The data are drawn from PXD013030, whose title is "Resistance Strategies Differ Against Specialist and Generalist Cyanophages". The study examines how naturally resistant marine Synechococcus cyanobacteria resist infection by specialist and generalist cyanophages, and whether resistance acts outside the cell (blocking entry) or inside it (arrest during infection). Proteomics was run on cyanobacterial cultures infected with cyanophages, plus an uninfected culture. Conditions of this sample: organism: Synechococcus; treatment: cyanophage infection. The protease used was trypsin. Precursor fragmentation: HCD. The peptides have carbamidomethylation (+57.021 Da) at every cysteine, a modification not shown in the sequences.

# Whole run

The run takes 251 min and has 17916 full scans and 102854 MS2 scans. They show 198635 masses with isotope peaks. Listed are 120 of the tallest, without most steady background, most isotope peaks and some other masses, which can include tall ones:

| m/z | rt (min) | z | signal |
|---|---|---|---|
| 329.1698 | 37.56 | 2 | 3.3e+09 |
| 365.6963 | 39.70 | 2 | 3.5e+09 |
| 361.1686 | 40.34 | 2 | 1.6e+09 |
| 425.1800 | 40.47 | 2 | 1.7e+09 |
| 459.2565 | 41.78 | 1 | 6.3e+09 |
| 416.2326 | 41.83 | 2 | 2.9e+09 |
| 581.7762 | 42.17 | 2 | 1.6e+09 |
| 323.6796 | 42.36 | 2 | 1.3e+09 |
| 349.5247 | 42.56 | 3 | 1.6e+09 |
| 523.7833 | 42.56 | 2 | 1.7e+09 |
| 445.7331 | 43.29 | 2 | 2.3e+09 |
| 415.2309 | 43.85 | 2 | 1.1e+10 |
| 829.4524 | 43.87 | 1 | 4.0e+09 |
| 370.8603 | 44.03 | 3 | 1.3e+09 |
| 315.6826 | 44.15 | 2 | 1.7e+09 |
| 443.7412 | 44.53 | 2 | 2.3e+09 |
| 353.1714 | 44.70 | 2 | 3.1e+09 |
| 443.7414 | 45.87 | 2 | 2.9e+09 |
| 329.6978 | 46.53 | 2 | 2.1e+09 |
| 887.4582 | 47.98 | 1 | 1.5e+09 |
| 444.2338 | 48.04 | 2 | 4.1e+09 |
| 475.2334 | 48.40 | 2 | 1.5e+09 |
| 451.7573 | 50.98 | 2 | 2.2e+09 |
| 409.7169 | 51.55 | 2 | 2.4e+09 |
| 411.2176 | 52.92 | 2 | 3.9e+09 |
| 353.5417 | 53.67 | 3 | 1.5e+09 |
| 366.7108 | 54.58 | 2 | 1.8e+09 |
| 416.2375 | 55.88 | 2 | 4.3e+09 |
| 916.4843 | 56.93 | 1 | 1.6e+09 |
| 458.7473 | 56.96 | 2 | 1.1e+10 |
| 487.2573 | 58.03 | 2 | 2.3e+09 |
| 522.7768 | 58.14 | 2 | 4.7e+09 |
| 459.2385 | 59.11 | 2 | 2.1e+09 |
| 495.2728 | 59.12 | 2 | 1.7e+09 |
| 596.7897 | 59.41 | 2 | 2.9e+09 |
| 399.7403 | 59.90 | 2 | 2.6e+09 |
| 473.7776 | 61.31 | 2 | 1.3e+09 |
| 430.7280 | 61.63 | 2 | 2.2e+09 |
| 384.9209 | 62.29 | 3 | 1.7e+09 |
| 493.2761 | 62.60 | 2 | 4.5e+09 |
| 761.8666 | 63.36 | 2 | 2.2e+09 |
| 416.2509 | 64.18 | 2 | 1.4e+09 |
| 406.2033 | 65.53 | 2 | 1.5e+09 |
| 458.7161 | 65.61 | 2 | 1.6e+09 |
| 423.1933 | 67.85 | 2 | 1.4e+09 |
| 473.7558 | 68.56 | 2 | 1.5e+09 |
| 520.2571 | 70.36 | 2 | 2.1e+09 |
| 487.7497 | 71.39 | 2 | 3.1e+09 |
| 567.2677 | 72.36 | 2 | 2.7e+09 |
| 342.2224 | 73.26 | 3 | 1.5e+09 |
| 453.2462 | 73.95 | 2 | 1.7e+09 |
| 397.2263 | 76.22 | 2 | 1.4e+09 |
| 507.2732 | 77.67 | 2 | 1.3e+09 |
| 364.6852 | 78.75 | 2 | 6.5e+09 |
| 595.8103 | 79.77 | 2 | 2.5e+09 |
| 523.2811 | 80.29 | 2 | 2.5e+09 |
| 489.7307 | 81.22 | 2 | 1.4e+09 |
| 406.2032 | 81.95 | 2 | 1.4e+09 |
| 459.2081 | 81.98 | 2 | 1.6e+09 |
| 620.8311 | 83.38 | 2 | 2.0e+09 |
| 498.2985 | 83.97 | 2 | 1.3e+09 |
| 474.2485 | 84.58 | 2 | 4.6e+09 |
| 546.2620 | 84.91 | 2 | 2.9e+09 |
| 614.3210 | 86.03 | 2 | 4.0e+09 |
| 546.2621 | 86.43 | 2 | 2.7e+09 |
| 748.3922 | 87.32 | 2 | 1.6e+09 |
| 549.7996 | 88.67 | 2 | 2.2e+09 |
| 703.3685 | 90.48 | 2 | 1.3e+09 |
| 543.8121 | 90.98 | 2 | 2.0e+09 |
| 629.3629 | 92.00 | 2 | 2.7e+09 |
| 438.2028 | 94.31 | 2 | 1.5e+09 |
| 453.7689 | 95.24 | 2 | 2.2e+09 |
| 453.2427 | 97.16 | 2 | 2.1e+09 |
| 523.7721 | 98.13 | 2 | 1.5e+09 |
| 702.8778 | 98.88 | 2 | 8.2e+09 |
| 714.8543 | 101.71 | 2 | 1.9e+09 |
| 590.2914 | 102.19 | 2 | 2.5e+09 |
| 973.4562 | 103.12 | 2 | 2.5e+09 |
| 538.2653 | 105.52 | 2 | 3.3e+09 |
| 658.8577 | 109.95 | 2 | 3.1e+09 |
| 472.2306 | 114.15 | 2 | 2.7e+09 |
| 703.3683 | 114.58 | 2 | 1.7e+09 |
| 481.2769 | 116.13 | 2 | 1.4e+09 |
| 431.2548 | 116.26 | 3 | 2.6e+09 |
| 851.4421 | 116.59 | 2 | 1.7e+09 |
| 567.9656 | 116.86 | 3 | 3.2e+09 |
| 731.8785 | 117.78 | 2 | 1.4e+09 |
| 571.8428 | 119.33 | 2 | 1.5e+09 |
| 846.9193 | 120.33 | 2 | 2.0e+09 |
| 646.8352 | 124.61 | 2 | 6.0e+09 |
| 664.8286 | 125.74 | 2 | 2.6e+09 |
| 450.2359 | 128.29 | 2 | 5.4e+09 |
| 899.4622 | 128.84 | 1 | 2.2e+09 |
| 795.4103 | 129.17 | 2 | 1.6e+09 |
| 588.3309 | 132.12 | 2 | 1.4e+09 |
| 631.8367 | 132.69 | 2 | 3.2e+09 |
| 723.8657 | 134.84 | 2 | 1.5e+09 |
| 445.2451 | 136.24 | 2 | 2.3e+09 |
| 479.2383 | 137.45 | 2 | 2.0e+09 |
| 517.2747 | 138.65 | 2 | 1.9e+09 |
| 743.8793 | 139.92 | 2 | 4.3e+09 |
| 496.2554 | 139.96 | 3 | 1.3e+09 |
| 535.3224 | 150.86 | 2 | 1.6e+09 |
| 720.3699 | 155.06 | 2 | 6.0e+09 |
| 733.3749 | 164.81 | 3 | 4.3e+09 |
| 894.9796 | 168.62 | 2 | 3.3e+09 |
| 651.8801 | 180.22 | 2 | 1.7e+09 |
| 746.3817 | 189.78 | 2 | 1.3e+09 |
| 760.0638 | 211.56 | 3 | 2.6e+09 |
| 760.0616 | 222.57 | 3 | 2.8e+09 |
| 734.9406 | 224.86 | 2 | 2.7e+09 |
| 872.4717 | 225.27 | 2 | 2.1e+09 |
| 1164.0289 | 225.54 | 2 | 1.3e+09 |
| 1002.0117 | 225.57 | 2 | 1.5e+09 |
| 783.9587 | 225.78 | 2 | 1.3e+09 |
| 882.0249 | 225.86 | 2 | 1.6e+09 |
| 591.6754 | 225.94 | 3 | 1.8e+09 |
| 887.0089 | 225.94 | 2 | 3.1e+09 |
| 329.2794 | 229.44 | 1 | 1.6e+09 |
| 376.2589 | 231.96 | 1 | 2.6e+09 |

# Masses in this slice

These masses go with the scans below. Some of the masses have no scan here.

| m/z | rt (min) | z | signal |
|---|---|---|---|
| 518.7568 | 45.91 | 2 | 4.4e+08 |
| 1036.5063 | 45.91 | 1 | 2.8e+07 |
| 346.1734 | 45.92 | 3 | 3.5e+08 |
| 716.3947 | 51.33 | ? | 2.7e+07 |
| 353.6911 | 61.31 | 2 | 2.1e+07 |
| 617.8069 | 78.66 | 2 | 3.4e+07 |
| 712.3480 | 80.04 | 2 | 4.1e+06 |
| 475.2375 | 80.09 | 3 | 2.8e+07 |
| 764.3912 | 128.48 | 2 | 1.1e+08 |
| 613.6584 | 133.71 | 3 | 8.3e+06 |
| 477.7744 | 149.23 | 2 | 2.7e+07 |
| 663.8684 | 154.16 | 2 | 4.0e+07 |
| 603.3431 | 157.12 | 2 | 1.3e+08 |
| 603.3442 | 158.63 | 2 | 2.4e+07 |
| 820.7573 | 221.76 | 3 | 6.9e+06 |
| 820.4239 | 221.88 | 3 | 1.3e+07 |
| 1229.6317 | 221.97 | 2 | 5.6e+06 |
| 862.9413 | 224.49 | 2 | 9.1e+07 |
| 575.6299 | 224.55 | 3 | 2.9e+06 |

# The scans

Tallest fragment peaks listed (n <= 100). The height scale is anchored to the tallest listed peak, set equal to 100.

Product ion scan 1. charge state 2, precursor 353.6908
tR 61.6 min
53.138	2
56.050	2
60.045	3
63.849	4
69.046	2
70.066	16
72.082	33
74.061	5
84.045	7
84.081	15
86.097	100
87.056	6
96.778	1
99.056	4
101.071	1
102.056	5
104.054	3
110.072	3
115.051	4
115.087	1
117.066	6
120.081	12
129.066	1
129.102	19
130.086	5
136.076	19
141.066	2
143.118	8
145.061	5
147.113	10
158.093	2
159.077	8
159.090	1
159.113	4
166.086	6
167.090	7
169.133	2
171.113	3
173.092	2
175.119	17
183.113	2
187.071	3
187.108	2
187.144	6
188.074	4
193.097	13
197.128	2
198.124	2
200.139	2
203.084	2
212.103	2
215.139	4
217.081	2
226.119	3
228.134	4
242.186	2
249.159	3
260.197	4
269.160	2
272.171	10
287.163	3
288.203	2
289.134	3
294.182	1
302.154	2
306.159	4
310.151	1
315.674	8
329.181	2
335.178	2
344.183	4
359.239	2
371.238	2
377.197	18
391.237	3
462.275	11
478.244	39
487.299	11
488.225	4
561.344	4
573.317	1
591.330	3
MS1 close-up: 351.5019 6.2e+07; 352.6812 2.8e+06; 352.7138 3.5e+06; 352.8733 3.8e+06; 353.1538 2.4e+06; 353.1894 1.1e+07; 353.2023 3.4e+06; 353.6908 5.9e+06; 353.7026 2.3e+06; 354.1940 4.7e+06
Marked peaks:
- 175.12: y1 +R
- 306.16: y2 +M
- 377.20: y3 +A
- 478.24: y4 +T
- 591.33: y5 +L
- 115.05: b2 +GG
- 228.13: b3 +L
- 329.18: b4 +T
- 158.09: y1-NH3
- 289.13: y2-NH3
- 573.32: y5-H2O
- 287.16: y5-H2O++
- 315.67: y6-H2O++
- 87.06: a2
- 200.14: a3
- 344.18: precursor-H2O++
- 74.06: Imm-T
- 86.10: Imm-L/I
- 104.05: Imm-M
Sequences that fit:
- GGLTAMR at M+1	probable, 95%

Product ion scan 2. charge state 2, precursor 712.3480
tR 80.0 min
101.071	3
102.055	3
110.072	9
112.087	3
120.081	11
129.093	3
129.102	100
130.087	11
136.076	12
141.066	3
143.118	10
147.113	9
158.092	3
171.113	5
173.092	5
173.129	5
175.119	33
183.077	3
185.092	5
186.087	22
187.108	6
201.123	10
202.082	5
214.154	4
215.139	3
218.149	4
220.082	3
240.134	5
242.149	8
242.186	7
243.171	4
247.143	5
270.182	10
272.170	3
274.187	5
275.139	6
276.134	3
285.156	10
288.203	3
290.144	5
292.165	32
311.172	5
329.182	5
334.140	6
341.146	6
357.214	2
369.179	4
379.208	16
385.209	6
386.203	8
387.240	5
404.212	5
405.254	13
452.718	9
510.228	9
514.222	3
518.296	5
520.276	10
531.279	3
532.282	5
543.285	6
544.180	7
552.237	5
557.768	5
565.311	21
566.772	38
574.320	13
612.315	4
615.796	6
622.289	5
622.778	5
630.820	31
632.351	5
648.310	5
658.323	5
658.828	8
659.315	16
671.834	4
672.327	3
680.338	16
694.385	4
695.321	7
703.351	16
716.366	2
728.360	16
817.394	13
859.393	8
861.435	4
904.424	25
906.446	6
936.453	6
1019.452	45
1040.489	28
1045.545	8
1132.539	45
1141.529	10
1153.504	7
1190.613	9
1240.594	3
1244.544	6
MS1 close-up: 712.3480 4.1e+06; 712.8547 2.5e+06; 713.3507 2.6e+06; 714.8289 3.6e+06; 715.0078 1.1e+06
Marked peaks:
- 175.12: y1 +R
- 274.19: y2 +V
- 565.31: y4 +YQ
- 680.34: y5 +D
- 817.39: y6 +H
- 904.42: y7 +S
- 452.72: y7++
- 1019.45: y8 +D
- 510.23: y8++
- 1132.54: y9 +I
- 566.77: y9++
- 630.82: y10++ +K
- 292.17: b2 +YK
- 405.25: b3 +I
- 520.28: b4 +D
- 859.39: b7 +SHD
- 158.09: y1-NH3
- 557.77: y9-H2O++
- 275.14: b2-NH3
- 387.24: b3-H2O
- 703.35: precursor-H2O++
- 242.19: int(KI)
- 357.21: int(KID)
- 101.07: Imm-Q
- 110.07: Imm-H
- 112.09: Imm-R-NH3
- 136.08: Imm-Y
Sequences that fit:
- YKIDSHDYQVR	probable, 90%

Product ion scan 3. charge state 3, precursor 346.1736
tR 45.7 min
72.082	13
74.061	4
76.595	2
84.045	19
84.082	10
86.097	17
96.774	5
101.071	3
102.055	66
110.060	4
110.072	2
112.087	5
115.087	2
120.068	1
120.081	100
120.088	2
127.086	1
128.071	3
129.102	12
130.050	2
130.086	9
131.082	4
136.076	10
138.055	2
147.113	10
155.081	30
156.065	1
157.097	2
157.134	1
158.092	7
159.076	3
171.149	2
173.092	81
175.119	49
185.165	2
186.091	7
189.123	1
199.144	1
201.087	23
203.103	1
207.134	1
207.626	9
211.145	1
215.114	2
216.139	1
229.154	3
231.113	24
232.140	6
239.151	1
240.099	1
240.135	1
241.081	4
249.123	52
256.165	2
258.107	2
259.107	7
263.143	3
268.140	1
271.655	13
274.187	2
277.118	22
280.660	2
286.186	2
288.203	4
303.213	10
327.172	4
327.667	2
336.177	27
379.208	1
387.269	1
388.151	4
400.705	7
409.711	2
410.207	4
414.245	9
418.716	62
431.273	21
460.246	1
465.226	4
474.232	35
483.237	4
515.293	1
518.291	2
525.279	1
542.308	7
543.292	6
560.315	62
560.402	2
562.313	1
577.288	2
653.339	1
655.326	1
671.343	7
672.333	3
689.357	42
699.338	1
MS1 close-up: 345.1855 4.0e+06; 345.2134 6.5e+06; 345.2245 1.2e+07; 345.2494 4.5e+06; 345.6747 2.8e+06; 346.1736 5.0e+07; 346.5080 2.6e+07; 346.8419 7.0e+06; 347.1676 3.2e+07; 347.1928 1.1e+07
Marked peaks:
- 175.12: y1 +R
- 303.21: y2 +K
- 431.27: y3 +Q
- 216.14: y3++
- 560.32: y4 +E
- 280.66: y4++
- 689.36: y5 +E
- 418.72: y6++ +F
- 483.24: y7++ +E
- 201.09: b2 +AE
- 158.09: y1-NH3
- 286.19: y2-NH3
- 414.25: y3-NH3
- 207.63: y3-NH3++
- 542.31: y4-H2O
- 543.29: y4-NH3
- 271.66: y4-H2O++
- 671.34: y5-H2O
- 672.33: y5-NH3
- 336.18: y5-H2O++
- 409.71: y6-H2O++
- 410.21: y6-NH3++
- 474.23: y7-H2O++
- 173.09: a2
- 240.10: int(EQ-H2O)
- 249.12: int(EF-CO)
- 258.11: int(EQ)
- 259.11: int(EF-H2O)
- 277.12: int(EF)
- 84.05: Imm-E-H2O
- 84.08: Imm-K-NH3
- 101.07: Imm-Q
- 102.06: Imm-E
- 112.09: Imm-R-NH3
- 120.08: Imm-F
Sequences that fit:
- AEFEEQKR	confident, 99%

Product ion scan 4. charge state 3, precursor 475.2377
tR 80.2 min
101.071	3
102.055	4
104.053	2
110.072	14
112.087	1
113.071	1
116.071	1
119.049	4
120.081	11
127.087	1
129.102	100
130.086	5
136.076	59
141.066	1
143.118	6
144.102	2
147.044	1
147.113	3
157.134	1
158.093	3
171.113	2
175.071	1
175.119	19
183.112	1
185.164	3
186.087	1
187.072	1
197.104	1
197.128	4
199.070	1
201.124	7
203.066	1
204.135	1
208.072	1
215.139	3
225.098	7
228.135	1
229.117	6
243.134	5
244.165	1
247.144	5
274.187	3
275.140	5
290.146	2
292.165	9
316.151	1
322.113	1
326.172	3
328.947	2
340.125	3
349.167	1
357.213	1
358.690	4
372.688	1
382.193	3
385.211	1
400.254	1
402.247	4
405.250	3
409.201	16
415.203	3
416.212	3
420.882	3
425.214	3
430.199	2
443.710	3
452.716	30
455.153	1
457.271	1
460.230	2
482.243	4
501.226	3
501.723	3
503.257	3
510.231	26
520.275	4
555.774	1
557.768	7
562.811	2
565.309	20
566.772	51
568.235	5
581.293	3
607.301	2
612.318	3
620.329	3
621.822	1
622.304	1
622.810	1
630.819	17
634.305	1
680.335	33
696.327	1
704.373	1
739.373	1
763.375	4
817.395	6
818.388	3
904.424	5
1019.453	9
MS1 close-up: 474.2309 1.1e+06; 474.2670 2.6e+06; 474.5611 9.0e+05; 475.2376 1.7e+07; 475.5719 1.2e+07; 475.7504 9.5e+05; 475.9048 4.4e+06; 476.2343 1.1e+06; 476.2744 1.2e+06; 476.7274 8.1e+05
The same neutral mass as scan 2, in a different charge state and at about the same time. The peaks in common include scan 2's y5, y6, y7, y7++, y8, y8++, y9++ and y10++.
Marked peaks:
- 175.12: y1 +R
- 274.19: y2 +V
- 402.25: y3 +Q
- 565.31: y4 +Y
- 680.34: y5 +D
- 817.40: y6 +H
- 409.20: y6++
- 904.42: y7 +S
- 452.72: y7++
- 1019.45: y8 +D
- 510.23: y8++
- 566.77: y9++ +I
- 630.82: y10++ +K
- 420.88: y10+++
- 292.17: b2 +YK
- 405.25: b3 +I
- 520.28: b4 +D
- 372.69: b6++ +SH
- 430.20: b7++ +D
- 158.09: y1-NH3
- 443.71: y7-H2O++
- 501.23: y8-H2O++
- 557.77: y9-H2O++
- 622.30: y10-NH3++
- 275.14: b2-NH3
- 175.07: int(DS-CO)
- 197.10: int(SH-CO)
- 201.12: int(ID-CO)
- 203.07: int(DS)
- 225.10: int(SH)
- 228.14: int(QV)
- 229.12: int(ID)
- 316.15: int(IDS)
- 322.11: int(DSH-H2O)
- 340.13: int(DSH)
- 357.21: int(KID)
- 455.15: int(DSHD)
- 101.07: Imm-Q
- 110.07: Imm-H
- 112.09: Imm-R-NH3
- 136.08: Imm-Y
- 501.72: y8-H2O++ 13C
- 622.81: y10-NH3++ 13C
Sequences that fit:
- YKIDSHDYQVR	confident, 99%

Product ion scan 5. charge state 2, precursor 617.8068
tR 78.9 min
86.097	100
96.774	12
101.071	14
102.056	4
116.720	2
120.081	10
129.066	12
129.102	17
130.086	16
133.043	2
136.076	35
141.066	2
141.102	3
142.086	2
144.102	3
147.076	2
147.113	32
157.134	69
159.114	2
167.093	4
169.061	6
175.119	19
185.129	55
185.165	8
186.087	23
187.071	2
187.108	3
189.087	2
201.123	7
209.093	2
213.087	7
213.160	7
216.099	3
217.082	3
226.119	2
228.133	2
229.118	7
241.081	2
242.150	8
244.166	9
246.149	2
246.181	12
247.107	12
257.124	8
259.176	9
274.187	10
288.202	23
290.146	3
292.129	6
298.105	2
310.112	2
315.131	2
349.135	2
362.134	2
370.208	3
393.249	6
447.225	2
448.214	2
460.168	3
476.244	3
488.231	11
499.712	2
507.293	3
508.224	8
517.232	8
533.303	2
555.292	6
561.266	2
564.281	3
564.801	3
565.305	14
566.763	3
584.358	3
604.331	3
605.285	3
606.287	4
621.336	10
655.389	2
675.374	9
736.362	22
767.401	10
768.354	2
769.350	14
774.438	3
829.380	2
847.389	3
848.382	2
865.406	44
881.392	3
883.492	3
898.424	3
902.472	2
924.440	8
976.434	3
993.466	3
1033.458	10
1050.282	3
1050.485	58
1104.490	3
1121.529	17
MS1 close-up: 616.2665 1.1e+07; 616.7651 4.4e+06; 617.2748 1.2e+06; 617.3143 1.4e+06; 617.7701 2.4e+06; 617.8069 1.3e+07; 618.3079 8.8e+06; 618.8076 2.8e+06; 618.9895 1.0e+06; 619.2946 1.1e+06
Marked peaks:
- 147.11: y1 +K
- 246.18: y2 +V
- 393.25: y3 +F
- 507.29: y4 +N
- 621.34: y5 +N
- 736.36: y6 +D
- 865.41: y7 +E
- 993.47: y8 +Q
- 1050.49: y9 +G
- 1121.53: y10 +A
- 561.27: y10++
- 185.13: b2 +LA
- 242.15: b3 +G
- 370.21: b4 +Q
- 129.10: y1-H2O
- 130.09: y1-NH3
- 847.39: y7-H2O
- 848.38: y7-NH3
- 976.43: y8-NH3
- 488.23: y8-H2O++
- 1033.46: y9-NH3
- 517.23: y9-NH3++
- 1104.49: y10-NH3
- 157.13: a2
- 129.07: int(AG)
- 186.09: int(GQ)
- 257.12: int(AGQ)
- 315.13: int(GQE)
- 86.10: Imm-L/I
- 101.07: Imm-Q
- 102.06: Imm-E
- 120.08: Imm-F
Sequences that fit:
- LAGQEDNNFVK	confident, 99%

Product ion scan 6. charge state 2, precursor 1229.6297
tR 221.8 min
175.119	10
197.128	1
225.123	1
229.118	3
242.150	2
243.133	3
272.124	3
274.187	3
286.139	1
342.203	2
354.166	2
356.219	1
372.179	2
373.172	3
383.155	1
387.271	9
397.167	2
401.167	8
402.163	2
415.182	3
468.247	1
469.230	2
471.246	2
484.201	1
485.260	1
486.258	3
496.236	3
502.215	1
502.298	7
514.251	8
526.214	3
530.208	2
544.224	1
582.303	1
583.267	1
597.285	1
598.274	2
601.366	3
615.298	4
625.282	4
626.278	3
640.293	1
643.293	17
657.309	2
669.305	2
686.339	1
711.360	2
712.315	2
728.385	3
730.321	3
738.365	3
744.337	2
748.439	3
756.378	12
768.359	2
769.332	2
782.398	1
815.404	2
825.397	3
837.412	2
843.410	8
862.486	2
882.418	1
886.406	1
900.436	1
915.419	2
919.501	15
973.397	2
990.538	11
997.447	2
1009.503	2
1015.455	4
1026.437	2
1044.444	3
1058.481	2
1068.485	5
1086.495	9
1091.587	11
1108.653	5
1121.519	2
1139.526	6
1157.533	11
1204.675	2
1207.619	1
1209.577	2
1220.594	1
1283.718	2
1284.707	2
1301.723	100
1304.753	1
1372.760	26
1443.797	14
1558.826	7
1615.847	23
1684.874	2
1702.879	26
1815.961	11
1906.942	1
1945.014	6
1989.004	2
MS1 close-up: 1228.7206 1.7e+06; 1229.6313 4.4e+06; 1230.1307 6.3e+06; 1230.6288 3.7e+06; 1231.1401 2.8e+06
Marked peaks:
- 175.12: y1 +R
- 274.19: y2 +V
- 387.27: y3 +L
- 502.30: y4 +D
- 601.37: y5 +V
- 748.44: y6 +F
- 862.49: y7 +N
- 919.50: y8 +G
- 990.54: y9 +A
- 1091.59: y10 +T
- 1204.68: y11 +L
- 1301.72: y12 +P
- 1372.76: y13 +A
- 1443.80: y14 +A
- 1558.83: y15 +D
- 1615.85: y16 +G
- 286.14: b3 +GDI
- 728.39: b7
- 843.41: b8 +D
- 900.44: b9 +G
- 1015.46: b10 +D
- 1086.50: b11 +A
- 1157.53: b12 +A
- 1283.72: y12-H2O
- 1284.71: y12-NH3
- 825.40: b8-H2O
- 882.42: b9-H2O
- 997.45: b10-H2O
- 1068.49: b11-H2O
- 1139.53: b12-H2O
- 225.12: int(IE-H2O)
- 229.12: int(DI)
- 243.13: int(IE)
- 272.12: int(VDG)
- 342.20: int(IEV)
- 401.17: int(EVDG)
Sequences that fit:
- GDITIEVDGDAAPLTAGNFVDLVR	confident, 99%

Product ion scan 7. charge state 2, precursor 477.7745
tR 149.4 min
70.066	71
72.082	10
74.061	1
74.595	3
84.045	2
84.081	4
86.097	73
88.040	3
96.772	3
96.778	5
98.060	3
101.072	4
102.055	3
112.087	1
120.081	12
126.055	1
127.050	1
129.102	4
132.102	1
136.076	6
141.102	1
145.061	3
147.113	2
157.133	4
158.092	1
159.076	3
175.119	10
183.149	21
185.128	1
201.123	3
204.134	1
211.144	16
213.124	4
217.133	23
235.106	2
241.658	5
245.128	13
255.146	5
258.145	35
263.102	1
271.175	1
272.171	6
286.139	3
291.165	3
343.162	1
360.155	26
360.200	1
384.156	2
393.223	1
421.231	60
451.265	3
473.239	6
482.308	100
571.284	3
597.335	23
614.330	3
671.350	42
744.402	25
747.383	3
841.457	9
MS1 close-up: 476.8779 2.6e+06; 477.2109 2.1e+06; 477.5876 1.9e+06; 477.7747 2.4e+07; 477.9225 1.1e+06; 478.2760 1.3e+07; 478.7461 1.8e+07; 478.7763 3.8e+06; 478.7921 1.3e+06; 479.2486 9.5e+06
Marked peaks:
- 175.12: y1 +R
- 272.17: y2 +P
- 482.31: y4 +PL
- 241.66: y4++
- 597.34: y5 +D
- 744.40: y6 +F
- 841.46: y7 +P
- 421.23: y7++
- 211.14: b2 +LP
- 473.24: b4 +FD
- 158.09: y1-NH3
- 255.15: y2-NH3
- 183.15: a2
- 217.13: int(PF-CO)
- 235.11: int(FD-CO)
- 245.13: int(PF)
- 263.10: int(FD)
- 360.16: int(PFD)
- 70.07: Imm-P
- 86.10: Imm-L/I
- 88.04: Imm-D
- 112.09: Imm-R-NH3
- 120.08: Imm-F
Sequences that fit:
- LPFDPLPR	confident, 99%

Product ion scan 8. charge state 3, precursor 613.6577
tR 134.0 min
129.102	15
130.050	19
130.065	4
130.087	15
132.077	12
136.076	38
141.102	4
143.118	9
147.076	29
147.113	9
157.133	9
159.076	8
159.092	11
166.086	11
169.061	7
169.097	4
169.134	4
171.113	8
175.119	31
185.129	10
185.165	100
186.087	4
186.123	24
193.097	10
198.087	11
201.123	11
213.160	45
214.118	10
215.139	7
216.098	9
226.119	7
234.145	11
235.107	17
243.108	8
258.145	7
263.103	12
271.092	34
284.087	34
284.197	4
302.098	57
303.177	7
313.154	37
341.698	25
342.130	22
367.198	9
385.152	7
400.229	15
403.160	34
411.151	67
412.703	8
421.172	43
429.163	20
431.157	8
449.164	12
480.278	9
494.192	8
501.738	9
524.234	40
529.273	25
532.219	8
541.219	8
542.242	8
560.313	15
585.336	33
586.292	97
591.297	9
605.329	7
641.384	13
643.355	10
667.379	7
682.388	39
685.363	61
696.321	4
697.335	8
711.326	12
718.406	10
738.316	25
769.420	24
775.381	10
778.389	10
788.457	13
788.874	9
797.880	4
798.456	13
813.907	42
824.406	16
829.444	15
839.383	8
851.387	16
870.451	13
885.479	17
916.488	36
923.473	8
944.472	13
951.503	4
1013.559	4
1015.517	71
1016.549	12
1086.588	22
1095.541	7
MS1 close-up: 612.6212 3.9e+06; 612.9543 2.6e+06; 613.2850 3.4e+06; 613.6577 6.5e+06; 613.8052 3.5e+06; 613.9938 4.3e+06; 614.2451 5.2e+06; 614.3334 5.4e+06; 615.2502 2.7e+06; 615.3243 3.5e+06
Marked peaks:
- 175.12: y1 +R
- 585.34: y5
- 682.39: y6 +P
- 341.70: y6++
- 769.42: y7 +S
- 916.49: y8 +F
- 1086.59: y10 +AV
- 778.39: y14++
- 813.91: y15++ +A
- 870.45: y16++ +L
- 213.16: b2 +VL
- 284.20: b3 +A
- 824.41: b8
- 412.70: b8++
- 923.47: b9 +V
- 185.17: a2
Sequences that fit:
- VLACATHAVFSPPAIER	confident, 99%

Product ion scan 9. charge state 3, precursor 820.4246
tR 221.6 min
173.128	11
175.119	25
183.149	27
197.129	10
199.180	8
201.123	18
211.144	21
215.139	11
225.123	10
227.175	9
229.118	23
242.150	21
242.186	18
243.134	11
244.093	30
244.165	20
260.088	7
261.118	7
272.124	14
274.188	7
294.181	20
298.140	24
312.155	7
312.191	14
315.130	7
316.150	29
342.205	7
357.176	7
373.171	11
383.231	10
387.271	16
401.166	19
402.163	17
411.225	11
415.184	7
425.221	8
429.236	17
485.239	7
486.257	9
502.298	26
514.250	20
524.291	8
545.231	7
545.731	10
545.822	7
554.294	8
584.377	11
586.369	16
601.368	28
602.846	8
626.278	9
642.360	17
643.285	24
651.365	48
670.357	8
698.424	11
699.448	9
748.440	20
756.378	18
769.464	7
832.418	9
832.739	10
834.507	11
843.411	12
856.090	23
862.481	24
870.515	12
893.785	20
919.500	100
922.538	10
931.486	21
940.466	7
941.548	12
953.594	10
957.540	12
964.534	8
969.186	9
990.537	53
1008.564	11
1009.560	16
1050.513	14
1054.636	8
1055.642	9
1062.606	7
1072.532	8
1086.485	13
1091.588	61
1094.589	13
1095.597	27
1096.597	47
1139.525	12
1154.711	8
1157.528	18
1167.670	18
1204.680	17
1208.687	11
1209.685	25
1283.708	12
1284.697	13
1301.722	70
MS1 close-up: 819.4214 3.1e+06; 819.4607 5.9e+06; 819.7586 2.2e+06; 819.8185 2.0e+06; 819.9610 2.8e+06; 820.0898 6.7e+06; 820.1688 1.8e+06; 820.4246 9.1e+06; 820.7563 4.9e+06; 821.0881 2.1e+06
Marked peaks:
- 175.12: y1 +R
- 274.19: y2 +V
- 387.27: y3 +L
- 502.30: y4 +D
- 601.37: y5 +V
- 748.44: y6 +F
- 862.48: y7 +N
- 919.50: y8 +G
- 990.54: y9 +A
- 1091.59: y10 +T
- 1204.68: y11 +L
- 1301.72: y12 +P
- 651.37: y12++
- 843.41: b8
- 1157.53: b12
- 1283.71: y12-H2O
- 1284.70: y12-NH3
- 642.36: y12-H2O++
- 1139.53: b12-H2O
- 244.09: int(GDA)
- 272.12: int(VDG)
- 294.18: int(PLT-H2O)
- 312.19: int(PLT)
- 315.13: int(GDAA)
- 342.21: int(IEV)
- 383.23: int(APLT)
- 401.17: int(EVDG)
- 554.29: int(PLTAGN)
Sequences that fit:
- GDITIEVDGDAAPLTAGNFVDLVR at M+1	confident, 99%

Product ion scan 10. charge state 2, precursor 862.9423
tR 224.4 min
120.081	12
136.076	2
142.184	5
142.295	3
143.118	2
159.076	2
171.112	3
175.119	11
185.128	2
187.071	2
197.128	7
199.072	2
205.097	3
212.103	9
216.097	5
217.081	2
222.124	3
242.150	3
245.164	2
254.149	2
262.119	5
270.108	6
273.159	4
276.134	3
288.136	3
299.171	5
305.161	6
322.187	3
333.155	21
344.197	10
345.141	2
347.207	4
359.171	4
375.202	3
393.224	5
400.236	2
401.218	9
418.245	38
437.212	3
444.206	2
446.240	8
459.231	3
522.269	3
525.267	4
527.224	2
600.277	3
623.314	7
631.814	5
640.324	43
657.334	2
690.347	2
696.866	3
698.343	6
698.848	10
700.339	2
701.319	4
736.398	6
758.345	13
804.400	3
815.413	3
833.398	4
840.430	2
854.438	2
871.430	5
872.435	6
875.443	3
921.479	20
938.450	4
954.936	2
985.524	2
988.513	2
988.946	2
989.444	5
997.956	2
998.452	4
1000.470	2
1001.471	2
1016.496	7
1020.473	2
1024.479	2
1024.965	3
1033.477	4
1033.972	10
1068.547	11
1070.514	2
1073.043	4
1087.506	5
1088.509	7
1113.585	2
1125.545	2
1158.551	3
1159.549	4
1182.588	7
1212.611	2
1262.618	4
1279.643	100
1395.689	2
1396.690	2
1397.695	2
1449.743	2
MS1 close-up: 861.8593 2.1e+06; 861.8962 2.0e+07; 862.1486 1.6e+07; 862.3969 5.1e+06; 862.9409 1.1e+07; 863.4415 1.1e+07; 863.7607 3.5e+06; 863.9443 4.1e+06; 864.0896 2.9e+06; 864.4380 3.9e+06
Marked peaks:
- 175.12: y1 +R
- 322.19: y2 +F
- 393.22: y3 +A
- 522.27: y4 +E
- 623.31: y5 +T
- 736.40: y6 +L
- 921.48: y8 +GQ
- 1068.55: y9 +F
- 1182.59: y10 +N
- 1279.64: y11 +P
- 640.32: y11++
- 696.87: y12++ +L
- 1449.74: y13 +G
- 276.13: b3 +AGF
- 333.16: b4 +G
- 446.24: b5 +L
- 657.33: b7 +PN
- 804.40: b8 +F
- 305.16: y2-NH3
- 1262.62: y11-NH3
- 631.81: y11-NH3++
- 418.25: a5
- 143.12: int(GL-CO)
- 171.11: int(GL)
- 205.10: int(GF)
- 212.10: int(PN)
- 242.15: int(QL)
- 262.12: int(NF)
- 299.17: int(GQL)
- 359.17: int(PNF)
- 375.20: int(GFGL)
- 120.08: Imm-F
Sequences that fit:
- AGFGLPNFGQLTEAFR	confident, 99%

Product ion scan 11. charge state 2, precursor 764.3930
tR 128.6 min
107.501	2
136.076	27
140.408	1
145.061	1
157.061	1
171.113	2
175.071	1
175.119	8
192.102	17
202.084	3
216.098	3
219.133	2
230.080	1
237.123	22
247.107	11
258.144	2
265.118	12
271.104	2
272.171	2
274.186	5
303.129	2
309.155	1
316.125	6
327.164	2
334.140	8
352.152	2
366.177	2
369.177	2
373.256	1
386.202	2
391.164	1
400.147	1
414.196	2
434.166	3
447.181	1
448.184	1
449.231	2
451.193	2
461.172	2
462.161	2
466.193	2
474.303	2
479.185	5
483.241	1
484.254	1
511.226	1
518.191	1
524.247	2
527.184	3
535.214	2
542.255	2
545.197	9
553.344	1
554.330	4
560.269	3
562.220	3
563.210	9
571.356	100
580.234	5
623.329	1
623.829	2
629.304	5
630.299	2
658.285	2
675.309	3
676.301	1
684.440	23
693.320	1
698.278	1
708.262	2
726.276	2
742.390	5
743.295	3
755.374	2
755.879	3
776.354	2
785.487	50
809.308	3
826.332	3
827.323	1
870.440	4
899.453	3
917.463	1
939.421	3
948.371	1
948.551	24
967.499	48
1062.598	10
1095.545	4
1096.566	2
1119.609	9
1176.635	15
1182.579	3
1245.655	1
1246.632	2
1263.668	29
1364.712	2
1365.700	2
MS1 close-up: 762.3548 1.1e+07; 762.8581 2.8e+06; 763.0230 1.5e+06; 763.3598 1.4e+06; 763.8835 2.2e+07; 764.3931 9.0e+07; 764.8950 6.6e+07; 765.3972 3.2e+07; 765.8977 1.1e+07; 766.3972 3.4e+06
Marked peaks: -
Sequences that fit: no reliable match

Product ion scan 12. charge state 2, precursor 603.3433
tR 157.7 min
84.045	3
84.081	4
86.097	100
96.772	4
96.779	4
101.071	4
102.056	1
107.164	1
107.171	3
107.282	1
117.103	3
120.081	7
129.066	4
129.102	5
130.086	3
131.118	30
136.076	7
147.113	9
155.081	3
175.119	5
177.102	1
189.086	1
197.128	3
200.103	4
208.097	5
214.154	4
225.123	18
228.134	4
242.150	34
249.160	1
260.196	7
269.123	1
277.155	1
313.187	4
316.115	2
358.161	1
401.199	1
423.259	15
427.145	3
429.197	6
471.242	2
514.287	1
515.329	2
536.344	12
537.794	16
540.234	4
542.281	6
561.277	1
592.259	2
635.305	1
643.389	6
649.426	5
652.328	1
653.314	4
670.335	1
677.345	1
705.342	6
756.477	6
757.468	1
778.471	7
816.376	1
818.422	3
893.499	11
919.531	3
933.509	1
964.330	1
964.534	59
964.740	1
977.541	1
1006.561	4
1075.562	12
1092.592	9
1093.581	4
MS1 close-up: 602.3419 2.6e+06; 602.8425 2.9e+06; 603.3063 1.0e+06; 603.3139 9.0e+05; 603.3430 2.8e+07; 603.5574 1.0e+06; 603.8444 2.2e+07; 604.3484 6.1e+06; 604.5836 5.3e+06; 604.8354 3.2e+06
Marked peaks:
- 147.11: y1 +K
- 260.20: y2 +L
- 423.26: y3 +Y
- 536.34: y4 +L
- 649.43: y5 +I
- 778.47: y6 +E
- 893.50: y7 +D
- 964.53: y8 +A
- 1092.59: y9 +Q
- 242.15: b2 +IQ
- 313.19: b3 +A
- 670.34: b6 +DEI
- 129.10: y1-H2O
- 130.09: y1-NH3
- 1075.56: y9-NH3
- 537.79: y9-H2O++
- 225.12: b2-NH3
- 540.23: b5-NH3
- 652.33: b6-H2O
- 653.31: b6-NH3
- 214.15: a2
- 200.10: int(QA)
- 249.16: int(LY-CO)
- 277.16: int(LY)
- 316.12: int(ADE)
- 358.16: int(DEI)
- 429.20: int(ADEI)
- 471.24: int(DEIL)
- 84.05: Imm-E-H2O
- 84.08: Imm-K-NH3
- 86.10: Imm-L/I
- 101.07: Imm-Q
- 102.06: Imm-E
- 136.08: Imm-Y
Sequences that fit:
- IQADEILYLK	confident, 99%

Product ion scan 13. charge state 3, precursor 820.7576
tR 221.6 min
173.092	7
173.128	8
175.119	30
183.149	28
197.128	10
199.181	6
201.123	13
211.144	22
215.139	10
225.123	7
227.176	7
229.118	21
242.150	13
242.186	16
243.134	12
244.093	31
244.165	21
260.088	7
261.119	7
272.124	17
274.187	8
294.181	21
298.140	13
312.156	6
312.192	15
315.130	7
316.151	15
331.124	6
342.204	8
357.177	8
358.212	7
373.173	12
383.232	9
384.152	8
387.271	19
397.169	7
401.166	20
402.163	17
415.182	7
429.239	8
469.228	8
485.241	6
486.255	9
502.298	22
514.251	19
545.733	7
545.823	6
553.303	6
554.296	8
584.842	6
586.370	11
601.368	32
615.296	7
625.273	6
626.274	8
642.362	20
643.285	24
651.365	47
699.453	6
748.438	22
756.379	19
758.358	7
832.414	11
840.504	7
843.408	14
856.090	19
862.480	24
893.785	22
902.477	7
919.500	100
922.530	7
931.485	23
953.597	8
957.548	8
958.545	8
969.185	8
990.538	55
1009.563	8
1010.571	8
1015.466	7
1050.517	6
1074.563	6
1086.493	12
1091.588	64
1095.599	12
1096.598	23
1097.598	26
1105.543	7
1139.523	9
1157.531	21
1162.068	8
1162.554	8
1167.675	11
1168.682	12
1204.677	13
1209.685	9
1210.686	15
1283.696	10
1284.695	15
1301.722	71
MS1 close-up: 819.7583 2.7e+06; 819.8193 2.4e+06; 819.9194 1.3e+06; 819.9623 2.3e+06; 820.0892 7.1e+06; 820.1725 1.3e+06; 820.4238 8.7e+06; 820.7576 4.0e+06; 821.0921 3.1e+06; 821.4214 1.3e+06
Marked peaks:
- 175.12: y1 +R
- 274.19: y2 +V
- 387.27: y3 +L
- 502.30: y4 +D
- 601.37: y5 +V
- 748.44: y6 +F
- 862.48: y7 +N
- 919.50: y8 +G
- 990.54: y9 +A
- 1091.59: y10 +T
- 1204.68: y11 +L
- 1301.72: y12 +P
- 651.37: y12++
- 843.41: b8
- 1015.47: b10 +GD
- 1086.49: b11 +A
- 1157.53: b12 +A
- 902.48: y8-NH3
- 1074.56: y10-NH3
- 1284.70: y12-NH3
- 642.36: y12-H2O++
- 1139.52: b12-H2O
- 173.09: int(TA)
- 183.15: int(PL-CO)
- 197.13: int(IT-H2O)
- 201.12: int(DI-CO)
- 211.14: int(PL)
- 215.14: int(IT)
- 225.12: int(IE-H2O)
- 229.12: int(DI)
- 243.13: int(IE)
- 244.09: int(GDA)
- 272.12: int(VDG)
- 294.18: int(PLT-H2O)
- 312.19: int(PLT)
- 315.13: int(GDAA)
- 342.20: int(IEV)
- 383.23: int(APLT)
- 401.17: int(EVDG)
- 554.30: int(PLTAGN)
Sequences that fit:
- GDITIEVDGDAAPLTAGNFVDLVR at M+2	confident, 99%

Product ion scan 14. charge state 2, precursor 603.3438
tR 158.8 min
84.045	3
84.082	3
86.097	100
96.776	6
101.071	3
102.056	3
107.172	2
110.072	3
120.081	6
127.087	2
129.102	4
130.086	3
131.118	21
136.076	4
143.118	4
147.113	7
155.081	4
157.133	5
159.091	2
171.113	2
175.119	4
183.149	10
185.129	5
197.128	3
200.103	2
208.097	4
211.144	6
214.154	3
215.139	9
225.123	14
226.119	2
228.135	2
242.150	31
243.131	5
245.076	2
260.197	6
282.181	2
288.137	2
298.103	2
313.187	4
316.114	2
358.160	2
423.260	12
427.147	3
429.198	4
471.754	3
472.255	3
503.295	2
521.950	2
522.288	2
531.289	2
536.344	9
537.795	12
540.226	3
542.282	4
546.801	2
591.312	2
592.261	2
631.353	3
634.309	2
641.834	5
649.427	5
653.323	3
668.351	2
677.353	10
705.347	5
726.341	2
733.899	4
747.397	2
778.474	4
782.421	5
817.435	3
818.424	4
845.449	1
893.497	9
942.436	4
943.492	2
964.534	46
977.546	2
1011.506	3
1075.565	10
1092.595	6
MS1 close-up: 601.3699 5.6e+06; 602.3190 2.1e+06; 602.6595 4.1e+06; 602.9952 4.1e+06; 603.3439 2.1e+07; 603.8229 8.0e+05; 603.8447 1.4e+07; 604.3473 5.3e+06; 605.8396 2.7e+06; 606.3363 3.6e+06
Same precursor as scan 12. Shared peaks include scan 12's y2, y3, y4, y5, y6, y7, y8 and y9.
Marked peaks:
- 147.11: y1 +K
- 260.20: y2 +L
- 423.26: y3 +Y
- 536.34: y4 +L
- 649.43: y5 +I
- 778.47: y6 +E
- 893.50: y7 +D
- 964.53: y8 +A
- 1092.60: y9 +Q
- 546.80: y9++
- 242.15: b2 +IQ
- 313.19: b3 +A
- 129.10: y1-H2O
- 130.09: y1-NH3
- 1075.57: y9-NH3
- 537.80: y9-H2O++
- 225.12: b2-NH3
- 540.23: b5-NH3
- 214.15: a2
- 200.10: int(QA)
- 215.14: int(EI-CO)
- 243.13: int(EI)
- 245.08: int(DE)
- 298.10: int(ADE-H2O)
- 316.11: int(ADE)
- 358.16: int(DEI)
- 429.20: int(ADEI)
- 84.05: Imm-E-H2O
- 84.08: Imm-K-NH3
- 86.10: Imm-L/I
- 101.07: Imm-Q
- 102.06: Imm-E
- 136.08: Imm-Y
Sequences that fit:
- IQADEILYLK	confident, 99%

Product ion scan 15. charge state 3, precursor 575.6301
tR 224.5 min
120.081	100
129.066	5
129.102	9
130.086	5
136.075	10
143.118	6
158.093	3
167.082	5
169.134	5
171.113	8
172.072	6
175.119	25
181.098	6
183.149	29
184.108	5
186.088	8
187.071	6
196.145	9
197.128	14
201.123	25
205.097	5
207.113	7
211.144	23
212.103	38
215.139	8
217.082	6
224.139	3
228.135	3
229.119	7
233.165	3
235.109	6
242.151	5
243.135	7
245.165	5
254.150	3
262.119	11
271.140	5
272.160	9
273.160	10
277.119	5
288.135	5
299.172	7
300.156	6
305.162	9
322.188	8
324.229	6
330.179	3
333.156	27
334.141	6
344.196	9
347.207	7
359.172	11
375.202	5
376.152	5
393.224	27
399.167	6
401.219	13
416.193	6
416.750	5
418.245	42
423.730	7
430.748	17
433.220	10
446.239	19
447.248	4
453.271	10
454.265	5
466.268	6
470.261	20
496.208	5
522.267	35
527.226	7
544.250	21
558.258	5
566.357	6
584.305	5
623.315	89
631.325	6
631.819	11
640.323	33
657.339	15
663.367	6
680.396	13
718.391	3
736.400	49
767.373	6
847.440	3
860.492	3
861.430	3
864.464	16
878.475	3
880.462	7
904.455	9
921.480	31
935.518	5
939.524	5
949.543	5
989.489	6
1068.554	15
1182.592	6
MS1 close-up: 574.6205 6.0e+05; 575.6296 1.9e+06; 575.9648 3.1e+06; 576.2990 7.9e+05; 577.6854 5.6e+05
Same neutral mass as scan 10, at another charge and at about the same time. Recurring here: scan 10's y3, y4, y5, y6, y8, y9, y10 and y11++.
Marked peaks:
- 175.12: y1 +R
- 322.19: y2 +F
- 393.22: y3 +A
- 522.27: y4 +E
- 623.32: y5 +T
- 736.40: y6 +L
- 864.46: y7 +Q
- 921.48: y8 +G
- 1068.55: y9 +F
- 1182.59: y10 +N
- 640.32: y11++ +P
- 129.07: b2 +AG
- 333.16: b4 +FG
- 446.24: b5 +L
- 657.34: b7 +PN
- 861.43: b9 +FG
- 989.49: b10 +Q
- 158.09: y1-NH3
- 305.16: y2-NH3
- 718.39: y6-H2O
- 847.44: y7-NH3
- 423.73: y7-H2O++
- 904.46: y8-NH3
- 631.33: y11-H2O++
- 631.82: y11-NH3++
- 418.25: a5
- 143.12: int(GL-CO)
- 171.11: int(GL)
- 183.15: int(LP-CO)
- 184.11: int(PN-CO)
- 186.09: int(GQ)
- 197.13: int(LT-H2O)
- 205.10: int(GF)
- 211.14: int(LP)
- 212.10: int(PN)
- 215.14: int(LT)
- 242.15: int(QL)
- 262.12: int(NF)
- 299.17: int(GQL)
- 359.17: int(PNF)
- 375.20: int(GFGL)
- 416.19: int(PNFG)
- 544.25: int(PNFGQ)
- 120.08: Imm-F
Sequences that fit:
- AGFGLPNFGQLTEAFR	confident, 99%

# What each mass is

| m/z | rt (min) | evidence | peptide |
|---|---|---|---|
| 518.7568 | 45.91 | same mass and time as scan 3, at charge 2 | AEFEEQKR |
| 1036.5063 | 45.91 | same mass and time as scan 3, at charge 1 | AEFEEQKR |
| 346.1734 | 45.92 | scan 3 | AEFEEQKR |
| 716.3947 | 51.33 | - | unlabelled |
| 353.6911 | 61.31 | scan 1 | GGLTAMR at M+1 |
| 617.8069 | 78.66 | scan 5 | LAGQEDNNFVK |
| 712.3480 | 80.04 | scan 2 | YKIDSHDYQVR |
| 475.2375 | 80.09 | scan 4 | YKIDSHDYQVR |
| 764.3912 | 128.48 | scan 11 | unlabelled |
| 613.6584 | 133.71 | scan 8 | VLACATHAVFSPPAIER |
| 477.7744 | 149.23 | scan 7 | LPFDPLPR |
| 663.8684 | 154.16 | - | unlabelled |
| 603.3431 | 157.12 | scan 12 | IQADEILYLK |
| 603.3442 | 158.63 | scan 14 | IQADEILYLK |
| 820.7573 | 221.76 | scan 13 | GDITIEVDGDAAPLTAGNFVDLVR at M+2 |
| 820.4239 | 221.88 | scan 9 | GDITIEVDGDAAPLTAGNFVDLVR at M+1 |
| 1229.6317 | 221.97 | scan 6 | GDITIEVDGDAAPLTAGNFVDLVR |
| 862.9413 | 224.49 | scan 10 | AGFGLPNFGQLTEAFR |
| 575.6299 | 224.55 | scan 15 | AGFGLPNFGQLTEAFR |